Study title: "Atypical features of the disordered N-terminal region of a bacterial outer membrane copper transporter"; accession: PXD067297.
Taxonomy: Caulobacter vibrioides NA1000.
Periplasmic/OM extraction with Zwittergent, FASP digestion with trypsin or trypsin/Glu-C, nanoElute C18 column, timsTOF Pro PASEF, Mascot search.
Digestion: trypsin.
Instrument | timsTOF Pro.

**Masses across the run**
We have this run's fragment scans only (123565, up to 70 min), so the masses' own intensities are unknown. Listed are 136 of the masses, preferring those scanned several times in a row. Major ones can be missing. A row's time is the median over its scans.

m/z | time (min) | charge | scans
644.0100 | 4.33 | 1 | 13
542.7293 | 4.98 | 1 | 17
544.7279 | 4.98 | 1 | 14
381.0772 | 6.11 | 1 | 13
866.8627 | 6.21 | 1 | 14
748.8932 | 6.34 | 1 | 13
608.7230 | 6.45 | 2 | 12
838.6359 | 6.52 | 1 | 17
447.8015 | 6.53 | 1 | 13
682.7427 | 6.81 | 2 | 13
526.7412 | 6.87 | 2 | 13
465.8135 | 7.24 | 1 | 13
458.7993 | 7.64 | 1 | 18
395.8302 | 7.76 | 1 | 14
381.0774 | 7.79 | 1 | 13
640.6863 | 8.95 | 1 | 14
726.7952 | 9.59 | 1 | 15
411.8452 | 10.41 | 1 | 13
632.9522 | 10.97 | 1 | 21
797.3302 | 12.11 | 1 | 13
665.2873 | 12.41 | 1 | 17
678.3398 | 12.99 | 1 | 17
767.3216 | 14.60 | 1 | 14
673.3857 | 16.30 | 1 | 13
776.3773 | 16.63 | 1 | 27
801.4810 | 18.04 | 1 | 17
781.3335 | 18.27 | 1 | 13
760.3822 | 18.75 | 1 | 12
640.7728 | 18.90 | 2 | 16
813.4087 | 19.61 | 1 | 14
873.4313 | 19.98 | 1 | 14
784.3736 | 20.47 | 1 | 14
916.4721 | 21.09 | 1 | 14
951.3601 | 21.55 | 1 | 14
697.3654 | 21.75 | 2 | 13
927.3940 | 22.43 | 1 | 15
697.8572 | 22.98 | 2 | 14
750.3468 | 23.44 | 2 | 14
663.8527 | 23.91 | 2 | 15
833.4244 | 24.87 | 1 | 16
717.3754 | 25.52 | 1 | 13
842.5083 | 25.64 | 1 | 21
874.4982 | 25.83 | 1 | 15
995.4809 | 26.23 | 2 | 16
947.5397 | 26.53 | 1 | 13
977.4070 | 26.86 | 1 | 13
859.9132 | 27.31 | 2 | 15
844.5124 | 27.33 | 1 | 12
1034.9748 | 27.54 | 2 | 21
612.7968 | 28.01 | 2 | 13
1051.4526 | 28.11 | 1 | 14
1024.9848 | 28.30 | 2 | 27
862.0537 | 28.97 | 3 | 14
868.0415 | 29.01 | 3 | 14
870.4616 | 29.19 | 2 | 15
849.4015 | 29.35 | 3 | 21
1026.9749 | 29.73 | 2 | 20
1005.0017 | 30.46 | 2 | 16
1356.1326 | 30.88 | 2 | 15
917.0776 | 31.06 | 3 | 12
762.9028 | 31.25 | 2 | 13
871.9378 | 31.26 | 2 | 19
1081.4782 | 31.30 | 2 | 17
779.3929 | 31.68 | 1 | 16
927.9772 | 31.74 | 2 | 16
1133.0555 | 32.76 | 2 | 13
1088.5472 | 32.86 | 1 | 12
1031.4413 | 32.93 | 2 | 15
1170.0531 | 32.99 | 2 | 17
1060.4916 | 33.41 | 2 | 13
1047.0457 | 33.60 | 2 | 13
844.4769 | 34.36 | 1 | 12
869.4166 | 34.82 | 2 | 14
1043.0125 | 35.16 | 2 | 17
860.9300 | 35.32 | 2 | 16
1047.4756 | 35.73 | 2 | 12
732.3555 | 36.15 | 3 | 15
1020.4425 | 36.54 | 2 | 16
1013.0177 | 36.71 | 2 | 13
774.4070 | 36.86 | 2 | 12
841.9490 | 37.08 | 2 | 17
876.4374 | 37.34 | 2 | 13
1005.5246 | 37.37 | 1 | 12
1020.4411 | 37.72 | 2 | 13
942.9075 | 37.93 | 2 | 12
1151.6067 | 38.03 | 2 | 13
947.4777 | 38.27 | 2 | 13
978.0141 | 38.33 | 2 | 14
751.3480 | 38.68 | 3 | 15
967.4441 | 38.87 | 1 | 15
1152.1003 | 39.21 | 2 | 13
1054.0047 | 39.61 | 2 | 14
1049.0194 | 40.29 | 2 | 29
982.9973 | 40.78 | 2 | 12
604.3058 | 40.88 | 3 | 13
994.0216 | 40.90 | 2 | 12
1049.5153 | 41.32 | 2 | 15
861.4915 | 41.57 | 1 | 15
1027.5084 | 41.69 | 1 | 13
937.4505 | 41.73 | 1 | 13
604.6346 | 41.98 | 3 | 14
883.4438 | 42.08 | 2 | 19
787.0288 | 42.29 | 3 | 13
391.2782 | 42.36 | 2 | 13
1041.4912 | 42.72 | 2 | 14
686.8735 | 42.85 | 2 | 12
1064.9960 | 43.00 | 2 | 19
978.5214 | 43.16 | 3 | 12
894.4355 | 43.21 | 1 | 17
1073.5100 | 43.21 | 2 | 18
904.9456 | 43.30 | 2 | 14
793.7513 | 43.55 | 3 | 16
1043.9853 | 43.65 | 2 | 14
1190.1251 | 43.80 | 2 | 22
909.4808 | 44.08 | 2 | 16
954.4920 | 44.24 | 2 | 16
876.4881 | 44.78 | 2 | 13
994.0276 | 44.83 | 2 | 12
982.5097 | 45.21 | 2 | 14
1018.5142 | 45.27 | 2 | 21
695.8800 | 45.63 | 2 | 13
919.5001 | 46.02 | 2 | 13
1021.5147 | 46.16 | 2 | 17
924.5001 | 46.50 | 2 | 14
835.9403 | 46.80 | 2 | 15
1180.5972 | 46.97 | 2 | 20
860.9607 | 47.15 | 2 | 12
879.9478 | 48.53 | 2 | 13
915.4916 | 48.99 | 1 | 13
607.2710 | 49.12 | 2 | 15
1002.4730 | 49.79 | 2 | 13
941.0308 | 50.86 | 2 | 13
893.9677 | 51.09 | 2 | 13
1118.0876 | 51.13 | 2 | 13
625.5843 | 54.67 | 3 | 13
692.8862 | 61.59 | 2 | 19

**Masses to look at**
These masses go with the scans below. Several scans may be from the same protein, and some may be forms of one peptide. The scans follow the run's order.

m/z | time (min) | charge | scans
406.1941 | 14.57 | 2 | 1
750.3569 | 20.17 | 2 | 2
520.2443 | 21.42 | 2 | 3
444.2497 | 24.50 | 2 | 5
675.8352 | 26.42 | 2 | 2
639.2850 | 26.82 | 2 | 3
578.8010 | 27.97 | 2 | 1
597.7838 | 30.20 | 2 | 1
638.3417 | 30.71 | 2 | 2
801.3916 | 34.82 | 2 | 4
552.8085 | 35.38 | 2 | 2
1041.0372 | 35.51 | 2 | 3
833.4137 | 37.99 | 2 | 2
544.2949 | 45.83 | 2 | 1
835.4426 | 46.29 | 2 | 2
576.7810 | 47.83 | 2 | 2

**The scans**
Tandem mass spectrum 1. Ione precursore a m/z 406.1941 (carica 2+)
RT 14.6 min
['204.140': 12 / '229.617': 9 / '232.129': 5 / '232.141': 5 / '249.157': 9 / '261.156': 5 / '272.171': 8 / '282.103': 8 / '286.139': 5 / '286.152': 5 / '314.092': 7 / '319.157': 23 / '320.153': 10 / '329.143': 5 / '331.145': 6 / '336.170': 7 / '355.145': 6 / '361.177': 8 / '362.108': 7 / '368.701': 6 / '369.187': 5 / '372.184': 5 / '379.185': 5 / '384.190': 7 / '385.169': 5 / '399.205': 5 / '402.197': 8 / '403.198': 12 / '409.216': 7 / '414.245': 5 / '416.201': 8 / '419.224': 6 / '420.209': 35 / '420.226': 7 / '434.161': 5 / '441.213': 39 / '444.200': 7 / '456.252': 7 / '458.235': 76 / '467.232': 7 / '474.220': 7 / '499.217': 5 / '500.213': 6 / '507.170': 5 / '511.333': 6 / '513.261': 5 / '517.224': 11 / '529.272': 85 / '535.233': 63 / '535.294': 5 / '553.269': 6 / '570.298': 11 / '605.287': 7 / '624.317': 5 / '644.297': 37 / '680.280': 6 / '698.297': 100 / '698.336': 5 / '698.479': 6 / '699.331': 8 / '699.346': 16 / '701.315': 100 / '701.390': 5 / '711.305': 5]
Assigned peaks: 319.157 y3, 420.209 y4, 535.233 y5, 698.297 y6, 402.197 y4-18, 517.224 y5-18, 680.280 y6-18, 249.157 a2
Possible peptides:
#1 LYDTDGK [fairly high]

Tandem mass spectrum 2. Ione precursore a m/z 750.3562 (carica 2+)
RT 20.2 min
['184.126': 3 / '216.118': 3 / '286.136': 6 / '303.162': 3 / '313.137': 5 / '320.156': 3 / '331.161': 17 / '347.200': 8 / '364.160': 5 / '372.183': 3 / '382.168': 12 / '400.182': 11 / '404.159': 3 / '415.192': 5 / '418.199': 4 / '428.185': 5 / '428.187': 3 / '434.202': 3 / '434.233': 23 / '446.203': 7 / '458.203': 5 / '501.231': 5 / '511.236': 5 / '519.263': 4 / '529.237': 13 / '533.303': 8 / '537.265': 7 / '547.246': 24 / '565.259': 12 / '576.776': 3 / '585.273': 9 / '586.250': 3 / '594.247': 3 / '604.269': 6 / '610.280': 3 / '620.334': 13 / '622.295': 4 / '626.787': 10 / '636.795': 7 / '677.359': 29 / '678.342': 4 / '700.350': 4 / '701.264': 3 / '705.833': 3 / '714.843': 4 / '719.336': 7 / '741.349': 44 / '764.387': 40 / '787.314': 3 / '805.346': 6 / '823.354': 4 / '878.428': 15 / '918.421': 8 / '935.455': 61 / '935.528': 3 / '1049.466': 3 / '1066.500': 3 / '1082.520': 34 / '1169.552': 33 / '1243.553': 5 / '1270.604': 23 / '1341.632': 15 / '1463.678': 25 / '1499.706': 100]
Assigned peaks: 347.200 y3, 434.233 y4, 533.303 y5, 620.334 y6, 677.359 y7, 764.387 y8, 878.428 y9, 935.455 y10, 1082.520 y11, 1169.552 y12, 585.273 y12^2, 1270.604 y13, 1341.632 y14, 714.843 y15^2, 331.161 b4, 418.199 b5, 565.259 b6, 823.354 b9, 918.421 y10-17, 576.776 y12-17^2, 626.787 y13-18^2, 705.833 y15-18^2, 400.182 b5-18, 547.246 b6-18, 604.269 b7-18, 805.346 b9-18, 1049.466 b12-17, 537.265 a6, 741.349 p-18^2, 1499.706 p
Possible peptides:
#1 ASATSFGNSGSVSATR [high]

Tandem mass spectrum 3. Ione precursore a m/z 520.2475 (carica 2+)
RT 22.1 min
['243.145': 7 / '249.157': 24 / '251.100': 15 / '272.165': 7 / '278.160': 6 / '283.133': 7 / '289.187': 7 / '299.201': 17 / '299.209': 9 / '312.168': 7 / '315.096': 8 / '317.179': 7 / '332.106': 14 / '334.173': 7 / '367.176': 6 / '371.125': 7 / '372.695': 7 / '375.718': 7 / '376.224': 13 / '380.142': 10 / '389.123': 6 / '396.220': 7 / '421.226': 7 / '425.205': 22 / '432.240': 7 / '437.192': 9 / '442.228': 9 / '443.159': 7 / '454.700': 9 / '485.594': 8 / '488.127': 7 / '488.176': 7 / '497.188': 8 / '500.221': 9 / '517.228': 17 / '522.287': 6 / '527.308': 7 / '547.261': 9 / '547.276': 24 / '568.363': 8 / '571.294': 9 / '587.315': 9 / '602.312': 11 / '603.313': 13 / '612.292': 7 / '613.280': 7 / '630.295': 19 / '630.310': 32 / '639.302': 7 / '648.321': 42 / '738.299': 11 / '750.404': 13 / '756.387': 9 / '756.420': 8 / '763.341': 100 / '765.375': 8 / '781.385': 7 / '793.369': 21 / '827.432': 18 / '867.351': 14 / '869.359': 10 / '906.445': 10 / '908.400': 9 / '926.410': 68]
Relative to scan 1, this peptide measures about 228.11 Da heavier. Moved by the same mass: scan 1's y3 to 547.276 (y5 here), y4 to 648.321 (y6 here), y5 to 763.341 (y7 here), y6 to 926.410 (y8 here).
Assigned peaks: 432.240 y4, 547.276 y5, 648.321 y6, 763.341 y7, 926.410 y8, 793.369 b7, 906.445 b8, 630.310 y6-18, 908.400 y8-18, 454.700 y8-18^2, 249.157 a2, 765.375 a7, 299.209 internal GKL, 332.106 internal DTD, 380.142 internal YDT
Possible peptides:
#1 LYDTDGKLD [high]

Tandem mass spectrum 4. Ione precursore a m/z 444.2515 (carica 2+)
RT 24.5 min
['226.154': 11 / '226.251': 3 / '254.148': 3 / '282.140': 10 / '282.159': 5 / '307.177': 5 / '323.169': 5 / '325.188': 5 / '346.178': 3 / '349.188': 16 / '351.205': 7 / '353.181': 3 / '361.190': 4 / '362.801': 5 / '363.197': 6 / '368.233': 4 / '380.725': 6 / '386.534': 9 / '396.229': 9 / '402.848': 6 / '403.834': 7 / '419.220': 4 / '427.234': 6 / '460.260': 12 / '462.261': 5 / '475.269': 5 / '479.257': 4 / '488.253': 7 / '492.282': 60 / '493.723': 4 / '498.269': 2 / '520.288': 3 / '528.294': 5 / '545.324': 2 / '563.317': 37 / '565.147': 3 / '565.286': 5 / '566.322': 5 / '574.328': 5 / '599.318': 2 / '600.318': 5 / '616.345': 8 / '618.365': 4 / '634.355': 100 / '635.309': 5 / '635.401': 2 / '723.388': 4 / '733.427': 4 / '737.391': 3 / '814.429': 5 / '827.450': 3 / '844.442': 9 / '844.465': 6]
Assigned peaks: 492.282 y4, 563.317 y5, 282.159 y5^2, 634.355 y6, 733.427 y7, 254.148 b3, 325.188 b4, 396.229 b5, 616.345 y6-18, 307.177 b4-18, 475.269 b6-18, 723.388 b8-18, 226.154 a3, 346.178 internal PTF
Possible peptides:
#1 AT(-h2o)VAAPTFK [fairly high]

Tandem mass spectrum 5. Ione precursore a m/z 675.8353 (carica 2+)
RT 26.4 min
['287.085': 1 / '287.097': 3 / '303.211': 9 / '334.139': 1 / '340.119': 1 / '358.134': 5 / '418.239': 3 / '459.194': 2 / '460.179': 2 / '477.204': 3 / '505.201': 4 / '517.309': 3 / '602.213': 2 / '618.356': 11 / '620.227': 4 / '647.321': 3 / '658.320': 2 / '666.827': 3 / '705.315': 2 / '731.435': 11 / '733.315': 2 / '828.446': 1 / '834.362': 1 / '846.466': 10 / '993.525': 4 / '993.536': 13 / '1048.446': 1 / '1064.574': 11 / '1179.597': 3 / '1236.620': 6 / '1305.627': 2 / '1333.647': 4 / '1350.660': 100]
Assigned peaks: 303.211 y2, 418.239 y3, 517.309 y4, 618.356 y5, 731.435 y6, 846.466 y7, 993.536 y8, 1064.574 y9, 1179.597 y10, 1236.620 y11, 647.321 y12^2, 287.097 b4, 358.134 b5, 505.201 b6, 620.227 b7, 733.315 b8, 834.362 b9, 1048.446 b11, 828.446 y7-18, 340.119 b5-18, 602.213 b7-18, 477.204 a6, 705.315 a8, 666.827 p-18^2, 1350.660 p, 334.139 internal DAF
Possible peptides:
#1 GGGDAFDLTVDKR [high]

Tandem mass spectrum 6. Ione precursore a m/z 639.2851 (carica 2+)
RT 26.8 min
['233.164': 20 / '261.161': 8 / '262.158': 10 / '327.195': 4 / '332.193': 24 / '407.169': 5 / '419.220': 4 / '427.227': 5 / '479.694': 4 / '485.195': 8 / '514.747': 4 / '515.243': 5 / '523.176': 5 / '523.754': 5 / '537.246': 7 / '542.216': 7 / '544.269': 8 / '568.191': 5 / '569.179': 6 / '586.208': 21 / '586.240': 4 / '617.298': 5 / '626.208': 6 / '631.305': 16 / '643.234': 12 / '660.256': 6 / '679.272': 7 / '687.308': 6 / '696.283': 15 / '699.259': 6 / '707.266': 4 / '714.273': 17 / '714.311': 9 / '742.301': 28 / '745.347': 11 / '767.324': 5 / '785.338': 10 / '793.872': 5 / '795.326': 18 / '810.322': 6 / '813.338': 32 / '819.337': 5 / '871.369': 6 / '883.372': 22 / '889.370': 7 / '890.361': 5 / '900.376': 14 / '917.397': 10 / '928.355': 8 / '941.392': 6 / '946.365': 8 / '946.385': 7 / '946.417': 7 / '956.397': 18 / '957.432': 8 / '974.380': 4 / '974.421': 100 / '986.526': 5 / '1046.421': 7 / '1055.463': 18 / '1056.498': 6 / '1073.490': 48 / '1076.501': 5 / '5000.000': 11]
Assigned peaks: 946.365 y10, 261.161 b2, 332.193 b3, 544.269 b5, 631.305 b6, 745.347 b7, 917.397 b9, 974.421 b10, 1073.490 b11, 928.355 y10-18, 785.338 b8-17, 900.376 b9-17, 956.397 b10-18, 1055.463 b11-18, 233.164 a2, 946.417 a10, 586.208 internal PDSNGD
Possible peptides:
#1 FIAPDSNGDGVAD [high]

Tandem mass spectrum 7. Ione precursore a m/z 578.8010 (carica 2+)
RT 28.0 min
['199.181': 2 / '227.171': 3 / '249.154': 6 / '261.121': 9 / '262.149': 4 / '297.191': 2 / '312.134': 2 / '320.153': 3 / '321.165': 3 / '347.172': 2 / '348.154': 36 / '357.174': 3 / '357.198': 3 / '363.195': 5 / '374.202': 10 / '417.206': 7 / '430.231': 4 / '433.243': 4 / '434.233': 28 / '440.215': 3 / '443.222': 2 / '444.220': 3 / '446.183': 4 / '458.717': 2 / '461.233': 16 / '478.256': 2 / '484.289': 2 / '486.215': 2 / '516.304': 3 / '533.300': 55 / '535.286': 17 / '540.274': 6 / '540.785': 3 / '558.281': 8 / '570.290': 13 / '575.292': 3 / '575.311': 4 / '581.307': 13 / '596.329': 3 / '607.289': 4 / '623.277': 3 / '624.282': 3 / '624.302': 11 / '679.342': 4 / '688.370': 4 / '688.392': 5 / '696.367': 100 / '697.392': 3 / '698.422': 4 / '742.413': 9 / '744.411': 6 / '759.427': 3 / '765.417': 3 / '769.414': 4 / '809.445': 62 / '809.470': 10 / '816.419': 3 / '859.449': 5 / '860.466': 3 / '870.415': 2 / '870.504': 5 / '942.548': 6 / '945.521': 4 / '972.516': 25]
Assigned peaks: 262.149 y2, 363.195 y3, 434.233 y4, 533.300 y5, 696.367 y6, 809.445 y7, 972.516 y8, 535.286 y9^2, 348.154 b3, 461.233 b4, 624.302 b5, 417.206 y4-17, 679.342 y6-17, 443.222 b4-18, 320.153 a3, 433.243 a4, 570.290 p-17^2, 261.121 internal PY, 440.215 internal YLY
Possible peptides:
#1 SPYLYVATSR [high]

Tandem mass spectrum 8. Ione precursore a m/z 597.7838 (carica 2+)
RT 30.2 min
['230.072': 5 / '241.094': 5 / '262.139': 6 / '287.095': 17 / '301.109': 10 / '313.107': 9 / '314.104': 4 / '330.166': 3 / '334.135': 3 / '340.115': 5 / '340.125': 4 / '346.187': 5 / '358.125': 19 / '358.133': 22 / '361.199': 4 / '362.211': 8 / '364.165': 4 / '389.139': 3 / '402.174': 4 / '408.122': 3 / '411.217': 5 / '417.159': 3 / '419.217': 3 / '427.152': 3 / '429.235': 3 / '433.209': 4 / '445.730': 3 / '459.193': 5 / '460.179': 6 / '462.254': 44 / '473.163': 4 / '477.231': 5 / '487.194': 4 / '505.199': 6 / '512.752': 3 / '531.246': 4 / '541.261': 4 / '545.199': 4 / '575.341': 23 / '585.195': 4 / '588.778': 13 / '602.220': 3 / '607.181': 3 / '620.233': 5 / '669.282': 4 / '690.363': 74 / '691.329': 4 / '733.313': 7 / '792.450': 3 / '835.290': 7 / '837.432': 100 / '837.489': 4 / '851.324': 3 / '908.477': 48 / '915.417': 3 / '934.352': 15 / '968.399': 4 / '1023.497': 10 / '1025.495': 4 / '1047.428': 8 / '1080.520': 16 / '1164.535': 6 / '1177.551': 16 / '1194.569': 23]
Relative to scan 5, the neutral mass is about 156.10 Da lighter. Recurring here: that scan's b4, b5, b6, b7 and b8. Shifted by that mass: that scan's y3 to 262.139 (y2 here), y5 to 462.254 (y4 here), y6 to 575.341 (y5 here), y7 to 690.363 (y6 here), y8 to 837.432 (y7 here).
Assigned peaks: 262.139 y2, 462.254 y4, 575.341 y5, 690.363 y6, 837.432 y7, 419.217 y7^2, 908.477 y8, 1023.497 y9, 1080.520 y10, 287.095 b4, 358.133 b5, 505.199 b6, 620.233 b7, 733.313 b8, 445.730 y8-18^2, 340.125 b5-18, 487.194 b6-18, 602.220 b7-18, 915.417 b10-18, 588.778 p-18^2, 330.166 internal DLT, 429.235 internal DLTV, 477.231 internal FDLT
Possible peptides:
#1 GGGDAFDLTVDK [high]

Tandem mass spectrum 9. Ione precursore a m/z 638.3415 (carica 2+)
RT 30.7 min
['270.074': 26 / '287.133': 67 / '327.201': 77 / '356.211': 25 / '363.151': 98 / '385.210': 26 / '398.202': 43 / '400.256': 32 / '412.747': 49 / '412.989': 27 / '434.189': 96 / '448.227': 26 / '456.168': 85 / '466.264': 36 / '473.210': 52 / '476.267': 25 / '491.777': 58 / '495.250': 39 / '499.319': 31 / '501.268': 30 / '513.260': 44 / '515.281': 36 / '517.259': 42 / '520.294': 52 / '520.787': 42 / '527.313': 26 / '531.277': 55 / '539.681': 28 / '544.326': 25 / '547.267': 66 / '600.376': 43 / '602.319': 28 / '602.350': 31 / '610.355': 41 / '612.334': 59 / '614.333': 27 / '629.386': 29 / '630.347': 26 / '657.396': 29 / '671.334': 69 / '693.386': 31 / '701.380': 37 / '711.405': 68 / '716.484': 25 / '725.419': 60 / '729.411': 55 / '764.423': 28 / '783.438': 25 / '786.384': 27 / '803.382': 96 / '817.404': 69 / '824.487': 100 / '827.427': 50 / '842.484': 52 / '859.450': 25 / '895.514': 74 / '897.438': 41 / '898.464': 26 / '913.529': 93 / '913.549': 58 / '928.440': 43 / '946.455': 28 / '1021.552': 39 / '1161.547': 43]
Assigned peaks: 363.151 y4, 434.189 y5, 547.267 y6, 527.313 b6, 729.411 b8, 842.484 b9, 913.529 b10, 946.455 y11-18, 610.355 b7-18, 711.405 b8-18, 824.487 b9-18, 895.514 b10-18, 499.319 a6, 287.133 internal ASGA
Possible peptides:
#1 LVVSGATTIASGAE [medium]

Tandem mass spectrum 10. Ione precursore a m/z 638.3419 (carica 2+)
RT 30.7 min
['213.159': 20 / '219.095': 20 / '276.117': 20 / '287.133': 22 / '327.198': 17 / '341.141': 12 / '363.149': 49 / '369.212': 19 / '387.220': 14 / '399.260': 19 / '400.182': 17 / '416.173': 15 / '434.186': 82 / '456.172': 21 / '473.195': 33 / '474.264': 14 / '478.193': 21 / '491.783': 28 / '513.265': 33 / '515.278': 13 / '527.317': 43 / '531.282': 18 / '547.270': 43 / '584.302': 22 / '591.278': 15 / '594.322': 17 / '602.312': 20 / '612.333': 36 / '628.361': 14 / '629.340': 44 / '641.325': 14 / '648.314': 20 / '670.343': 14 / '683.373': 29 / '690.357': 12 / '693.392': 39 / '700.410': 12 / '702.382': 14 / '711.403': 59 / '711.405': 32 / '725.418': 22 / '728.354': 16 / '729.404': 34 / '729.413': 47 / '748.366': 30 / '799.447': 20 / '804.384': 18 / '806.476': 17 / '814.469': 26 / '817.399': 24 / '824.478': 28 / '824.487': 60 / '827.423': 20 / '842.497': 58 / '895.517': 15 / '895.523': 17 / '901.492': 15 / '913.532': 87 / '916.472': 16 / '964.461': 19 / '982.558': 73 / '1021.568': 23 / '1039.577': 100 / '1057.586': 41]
Assigned peaks: 219.095 y2, 276.117 y3, 363.149 y4, 434.186 y5, 547.270 y6, 648.314 y7, 964.461 y11, 213.159 b2, 399.260 b4, 527.317 b6, 628.361 b7, 729.413 b8, 842.497 b9, 913.532 b10, 1057.586 b12, 416.173 y5-18, 711.403 b8-18, 824.487 b9-18, 895.523 b10-18, 982.558 b11-18, 1039.577 b12-18, 629.340 p-18^2, 287.133 internal ASGA, 387.220 internal ATTI
Possible peptides:
#1 LVVSGATTIASGAE [high]

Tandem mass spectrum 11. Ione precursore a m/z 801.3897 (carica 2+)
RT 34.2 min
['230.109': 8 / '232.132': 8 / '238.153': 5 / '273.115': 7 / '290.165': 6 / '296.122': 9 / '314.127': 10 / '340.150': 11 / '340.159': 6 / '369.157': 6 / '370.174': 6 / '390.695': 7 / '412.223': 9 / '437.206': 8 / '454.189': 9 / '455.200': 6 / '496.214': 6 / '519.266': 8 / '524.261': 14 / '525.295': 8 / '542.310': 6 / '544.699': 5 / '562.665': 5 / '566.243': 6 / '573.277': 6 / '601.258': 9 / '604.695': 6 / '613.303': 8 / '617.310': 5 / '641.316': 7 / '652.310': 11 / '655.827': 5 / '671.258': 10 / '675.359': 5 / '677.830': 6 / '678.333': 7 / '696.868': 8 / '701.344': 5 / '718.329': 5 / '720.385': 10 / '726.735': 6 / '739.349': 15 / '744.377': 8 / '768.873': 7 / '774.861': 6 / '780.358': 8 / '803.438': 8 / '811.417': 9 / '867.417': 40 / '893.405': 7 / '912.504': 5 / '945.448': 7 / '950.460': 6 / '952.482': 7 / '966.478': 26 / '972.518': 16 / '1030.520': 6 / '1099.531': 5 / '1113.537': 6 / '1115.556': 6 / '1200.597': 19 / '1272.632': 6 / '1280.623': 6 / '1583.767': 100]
Assigned peaks: 524.261 y3, 652.310 y5, 739.349 y6, 867.417 y7, 966.478 y8, 1113.537 y9, 1200.597 y10, 230.109 b2, 950.460 b9, 677.830 y12-18^2, 678.333 y12-17^2, 718.329 b7-17
Possible peptides:
#1 QTTASFVQSGAYWR [high]

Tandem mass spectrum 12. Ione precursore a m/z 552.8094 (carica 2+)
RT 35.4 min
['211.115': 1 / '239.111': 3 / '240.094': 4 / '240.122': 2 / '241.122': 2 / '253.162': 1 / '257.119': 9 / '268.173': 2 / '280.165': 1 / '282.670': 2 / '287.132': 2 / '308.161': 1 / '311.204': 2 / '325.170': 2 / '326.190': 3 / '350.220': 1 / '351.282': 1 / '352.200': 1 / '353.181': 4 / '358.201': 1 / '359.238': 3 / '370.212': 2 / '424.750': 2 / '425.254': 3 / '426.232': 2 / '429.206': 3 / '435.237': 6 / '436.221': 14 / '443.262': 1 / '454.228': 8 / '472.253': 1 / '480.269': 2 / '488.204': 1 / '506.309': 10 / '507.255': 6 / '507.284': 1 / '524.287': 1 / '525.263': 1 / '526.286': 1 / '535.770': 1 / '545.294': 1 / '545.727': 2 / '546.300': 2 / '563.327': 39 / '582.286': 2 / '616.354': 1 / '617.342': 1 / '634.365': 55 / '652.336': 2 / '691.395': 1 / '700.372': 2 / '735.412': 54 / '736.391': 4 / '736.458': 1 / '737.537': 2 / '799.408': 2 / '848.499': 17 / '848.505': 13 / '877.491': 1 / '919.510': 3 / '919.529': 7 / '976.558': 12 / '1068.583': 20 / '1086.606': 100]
Assigned peaks: 359.238 y3, 506.309 y4, 563.327 y5, 634.365 y6, 735.412 y7, 848.499 y8, 424.750 y8^2, 919.529 y9, 976.558 y10, 257.119 b3, 370.212 b4, 546.300 y5-17, 617.342 y6-17, 480.269 y10-17^2, 239.111 b3-18, 240.094 b3-17, 352.200 b4-18, 353.181 b4-17, 454.228 b5-17, 524.287 b6-18, 525.263 b6-17, 582.286 b7-17, 799.408 b9-18
Possible peptides:
#1 QGALTAGFALR [high]

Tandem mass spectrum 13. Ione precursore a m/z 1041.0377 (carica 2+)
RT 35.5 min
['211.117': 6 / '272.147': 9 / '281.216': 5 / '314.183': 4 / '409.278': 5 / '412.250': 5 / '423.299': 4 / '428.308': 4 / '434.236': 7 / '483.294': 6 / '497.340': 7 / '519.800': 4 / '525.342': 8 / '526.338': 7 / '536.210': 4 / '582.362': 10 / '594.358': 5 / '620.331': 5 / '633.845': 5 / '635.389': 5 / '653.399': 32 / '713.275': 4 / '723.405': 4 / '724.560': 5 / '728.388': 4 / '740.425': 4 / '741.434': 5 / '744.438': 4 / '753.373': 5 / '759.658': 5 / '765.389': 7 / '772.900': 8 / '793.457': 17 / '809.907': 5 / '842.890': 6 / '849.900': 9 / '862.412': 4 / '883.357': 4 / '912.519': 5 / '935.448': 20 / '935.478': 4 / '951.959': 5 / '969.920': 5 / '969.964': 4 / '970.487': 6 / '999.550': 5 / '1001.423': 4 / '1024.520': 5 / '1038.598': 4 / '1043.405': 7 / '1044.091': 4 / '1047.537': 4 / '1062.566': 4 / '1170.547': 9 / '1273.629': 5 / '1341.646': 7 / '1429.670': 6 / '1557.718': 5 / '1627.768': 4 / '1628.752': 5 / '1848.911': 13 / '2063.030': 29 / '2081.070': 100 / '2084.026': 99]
Against scan 2, this peptide measures about 581.36 Da heavier. The peaks in common include that scan's y4, y6, y10 and y14. Moved by the same mass: that scan's b4 to 912.519 (b11 here), b5 to 999.550 (b12 here).
Assigned peaks: 434.236 y4, 620.331 y6, 935.448 y10, 1341.646 y14, 1627.768 y18, 849.900 y19^2, 525.342 b6, 582.362 b7, 653.399 b8, 740.425 b9, 912.519 b11, 999.550 b12, 635.389 b8-18, 793.457 b10-18, 2081.070 p
Possible peptides:
#1 GLVIAAGASATSFGNSGSVSATR [high]

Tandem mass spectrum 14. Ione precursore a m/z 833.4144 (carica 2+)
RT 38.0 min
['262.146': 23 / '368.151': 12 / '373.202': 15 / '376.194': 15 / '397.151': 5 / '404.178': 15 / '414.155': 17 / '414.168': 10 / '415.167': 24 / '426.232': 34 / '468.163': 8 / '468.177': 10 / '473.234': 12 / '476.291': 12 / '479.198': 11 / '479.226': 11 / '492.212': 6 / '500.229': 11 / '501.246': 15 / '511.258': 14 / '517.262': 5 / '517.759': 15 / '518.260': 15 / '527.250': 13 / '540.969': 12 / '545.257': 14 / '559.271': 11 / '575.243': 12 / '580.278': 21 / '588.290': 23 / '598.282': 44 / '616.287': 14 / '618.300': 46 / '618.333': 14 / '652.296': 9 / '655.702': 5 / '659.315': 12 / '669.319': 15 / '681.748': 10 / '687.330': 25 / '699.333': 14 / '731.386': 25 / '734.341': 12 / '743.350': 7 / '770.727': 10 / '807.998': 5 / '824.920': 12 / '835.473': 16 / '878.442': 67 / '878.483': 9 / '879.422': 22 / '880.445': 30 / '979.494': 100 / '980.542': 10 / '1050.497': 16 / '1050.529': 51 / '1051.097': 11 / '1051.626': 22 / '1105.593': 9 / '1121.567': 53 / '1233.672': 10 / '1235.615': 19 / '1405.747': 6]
Assigned peaks: 262.146 y2, 376.194 y3, 618.300 y5, 731.386 y6, 878.442 y7, 979.494 y8, 1050.529 y9, 1121.567 y10, 545.257 b6, 616.287 b7, 687.330 b8, 517.262 y9-17^2, 414.168 b5-18, 527.250 b6-18, 598.282 b7-18, 669.319 b8-18
Possible peptides:
#1 GADSTLAATFLNQNSR [high]

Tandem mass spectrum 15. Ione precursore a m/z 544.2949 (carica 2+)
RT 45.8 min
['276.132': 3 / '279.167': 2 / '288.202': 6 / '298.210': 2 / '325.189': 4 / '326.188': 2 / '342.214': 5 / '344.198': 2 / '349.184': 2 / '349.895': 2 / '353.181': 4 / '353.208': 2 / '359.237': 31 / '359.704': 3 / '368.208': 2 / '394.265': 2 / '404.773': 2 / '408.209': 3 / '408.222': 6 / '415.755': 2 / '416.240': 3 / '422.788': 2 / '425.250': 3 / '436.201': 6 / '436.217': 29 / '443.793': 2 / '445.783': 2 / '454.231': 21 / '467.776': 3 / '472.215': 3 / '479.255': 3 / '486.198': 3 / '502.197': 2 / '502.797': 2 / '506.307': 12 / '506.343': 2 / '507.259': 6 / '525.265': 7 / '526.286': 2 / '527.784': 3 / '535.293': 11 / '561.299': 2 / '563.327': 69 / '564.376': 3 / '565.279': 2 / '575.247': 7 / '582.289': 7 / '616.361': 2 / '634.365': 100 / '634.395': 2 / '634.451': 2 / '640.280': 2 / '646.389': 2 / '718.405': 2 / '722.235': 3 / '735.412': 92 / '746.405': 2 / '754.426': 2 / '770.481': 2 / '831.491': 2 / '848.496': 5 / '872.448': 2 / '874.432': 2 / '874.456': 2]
Compared with scan 12, the neutral mass is about 17.03 Da lighter. Recurring here: that scan's y3, y4, y5, y6, y7 and y8. Moved by the same mass: that scan's b4 to 353.181.
Assigned peaks: 288.202 y2, 359.237 y3, 506.307 y4, 563.327 y5, 634.365 y6, 735.412 y7, 368.208 y7^2, 848.496 y8, 353.181 b4, 454.231 b5, 525.265 b6, 582.289 b7, 342.214 y3-17, 416.240 y8-17^2, 436.217 b5-18, 507.259 b6-18, 535.293 p-18^2, 276.132 internal AGF
Possible peptides:
#1 (pyro)-QGALTAGFALR [high]

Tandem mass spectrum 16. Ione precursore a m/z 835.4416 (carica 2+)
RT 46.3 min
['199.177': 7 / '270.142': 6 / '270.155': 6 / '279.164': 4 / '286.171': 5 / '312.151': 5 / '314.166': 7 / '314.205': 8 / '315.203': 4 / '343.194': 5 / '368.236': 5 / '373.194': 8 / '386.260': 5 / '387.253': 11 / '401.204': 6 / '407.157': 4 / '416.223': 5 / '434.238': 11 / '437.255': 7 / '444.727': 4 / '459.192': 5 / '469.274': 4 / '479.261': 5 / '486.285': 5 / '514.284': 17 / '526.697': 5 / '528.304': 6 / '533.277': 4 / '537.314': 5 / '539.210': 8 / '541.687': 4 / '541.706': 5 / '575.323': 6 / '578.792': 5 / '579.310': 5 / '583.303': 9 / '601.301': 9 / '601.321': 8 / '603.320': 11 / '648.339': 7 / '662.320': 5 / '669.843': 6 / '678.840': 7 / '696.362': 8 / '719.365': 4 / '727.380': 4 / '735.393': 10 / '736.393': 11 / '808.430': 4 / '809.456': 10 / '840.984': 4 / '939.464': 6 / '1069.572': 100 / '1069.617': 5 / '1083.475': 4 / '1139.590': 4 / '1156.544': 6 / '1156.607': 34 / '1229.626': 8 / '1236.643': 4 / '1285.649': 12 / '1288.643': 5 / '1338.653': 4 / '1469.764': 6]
Against scan 7, the neutral mass is about 513.28 Da heavier. The peaks in common include scan 7's y4, y6 and y7.
Assigned peaks: 434.238 y4, 696.362 y6, 809.456 y7, 1069.572 y9, 1156.607 y10, 1285.649 y11, 678.840 y12^2, 1469.764 y13, 735.393 y13^2, 314.205 b3, 514.284 b5, 601.321 b6, 1236.643 b11, 416.223 y4-18, 1139.590 y10-17, 1338.653 y12-18, 669.843 y12-18^2, 583.303 b6-18, 401.204 internal LAES
Possible peptides:
#1 SLLAESPYLYVATSR [high]

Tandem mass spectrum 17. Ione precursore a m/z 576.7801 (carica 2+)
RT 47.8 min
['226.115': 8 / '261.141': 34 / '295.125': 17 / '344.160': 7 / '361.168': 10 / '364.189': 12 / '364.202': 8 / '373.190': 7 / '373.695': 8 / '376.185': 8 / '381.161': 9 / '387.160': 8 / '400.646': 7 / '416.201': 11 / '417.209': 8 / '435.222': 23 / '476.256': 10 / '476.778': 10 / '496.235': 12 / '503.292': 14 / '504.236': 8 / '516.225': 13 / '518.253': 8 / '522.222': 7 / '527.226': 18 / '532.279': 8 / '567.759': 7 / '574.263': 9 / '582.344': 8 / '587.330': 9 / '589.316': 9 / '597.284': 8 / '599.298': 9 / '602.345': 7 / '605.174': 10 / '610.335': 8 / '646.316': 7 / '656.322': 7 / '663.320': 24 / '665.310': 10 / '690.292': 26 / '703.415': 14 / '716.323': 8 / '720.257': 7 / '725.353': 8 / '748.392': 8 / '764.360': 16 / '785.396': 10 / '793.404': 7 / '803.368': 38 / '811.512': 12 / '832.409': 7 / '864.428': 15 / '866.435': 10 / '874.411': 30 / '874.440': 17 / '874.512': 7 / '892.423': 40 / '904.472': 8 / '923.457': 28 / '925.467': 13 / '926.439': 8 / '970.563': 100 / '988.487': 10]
Assigned peaks: 261.141 y2, 923.457 y8, 892.423 b9, 527.226 b6-18, 690.292 b7-18, 803.368 b8-18, 874.411 b9-18, 864.428 a9, 364.189 internal SYL, 435.222 internal SYLA, 663.320 internal PMSYLA
Possible peptides:
#1 AGTPMSYLALE [low]

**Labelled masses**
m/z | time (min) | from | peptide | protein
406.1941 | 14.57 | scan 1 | LYDTDGK | Autotransporter protein (A0A0H3C5K7)
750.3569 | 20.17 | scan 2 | ASATSFGNSGSVSATR | Autotransporter protein (A0A0H3C5K7)
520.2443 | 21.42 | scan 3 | LYDTDGKLD | Autotransporter protein (A0A0H3C5K7)
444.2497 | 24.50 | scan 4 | AT(-h2o)VAAPTFK | Autotransporter protein (A0A0H3C5K7)
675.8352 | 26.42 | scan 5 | GGGDAFDLTVDKR | Autotransporter protein (A0A0H3C5K7)
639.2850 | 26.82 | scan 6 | FIAPDSNGDGVAD | Autotransporter protein (A0A0H3C5K7)
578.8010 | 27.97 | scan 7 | SPYLYVATSR | Autotransporter protein (A0A0H3C5K7)
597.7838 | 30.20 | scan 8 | GGGDAFDLTVDK | Autotransporter protein (A0A0H3C5K7)
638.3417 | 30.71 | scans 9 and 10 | LVVSGATTIASGAE | Autotransporter protein (A0A0H3C5K7)
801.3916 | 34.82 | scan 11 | QTTASFVQSGAYWR | Autotransporter protein (A0A0H3C5K7)
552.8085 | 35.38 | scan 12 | QGALTAGFALR | Autotransporter protein (A0A0H3C5K7)
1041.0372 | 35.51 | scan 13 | GLVIAAGASATSFGNSGSVSATR | Autotransporter protein (A0A0H3C5K7)
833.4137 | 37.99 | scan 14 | GADSTLAATFLNQNSR | Autotransporter protein (A0A0H3C5K7)
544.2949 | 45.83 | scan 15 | (pyro)-QGALTAGFALR | Autotransporter protein (A0A0H3C5K7)
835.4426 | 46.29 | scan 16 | SLLAESPYLYVATSR | Autotransporter protein (A0A0H3C5K7)
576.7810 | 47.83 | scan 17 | AGTPMSYLALE (uncertain) | Autotransporter protein (A0A0H3C5K7), if the peptide is right

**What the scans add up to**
- Scans 1, 2, 3, 4, 5, 6, 7, 8, 10, 11, 12, 13, 14, 15 and 16: 14 peptides of Autotransporter protein (CCNA_00290, A0A0H3C5K7). These scans cover residues 434-456, 484-492, 599-607, 650-663, 694-708, 744-759, 868-881, 906-918, 969-981 and 1042-1052 of its 1085 residues. Scans 9 and 17 may belong here too.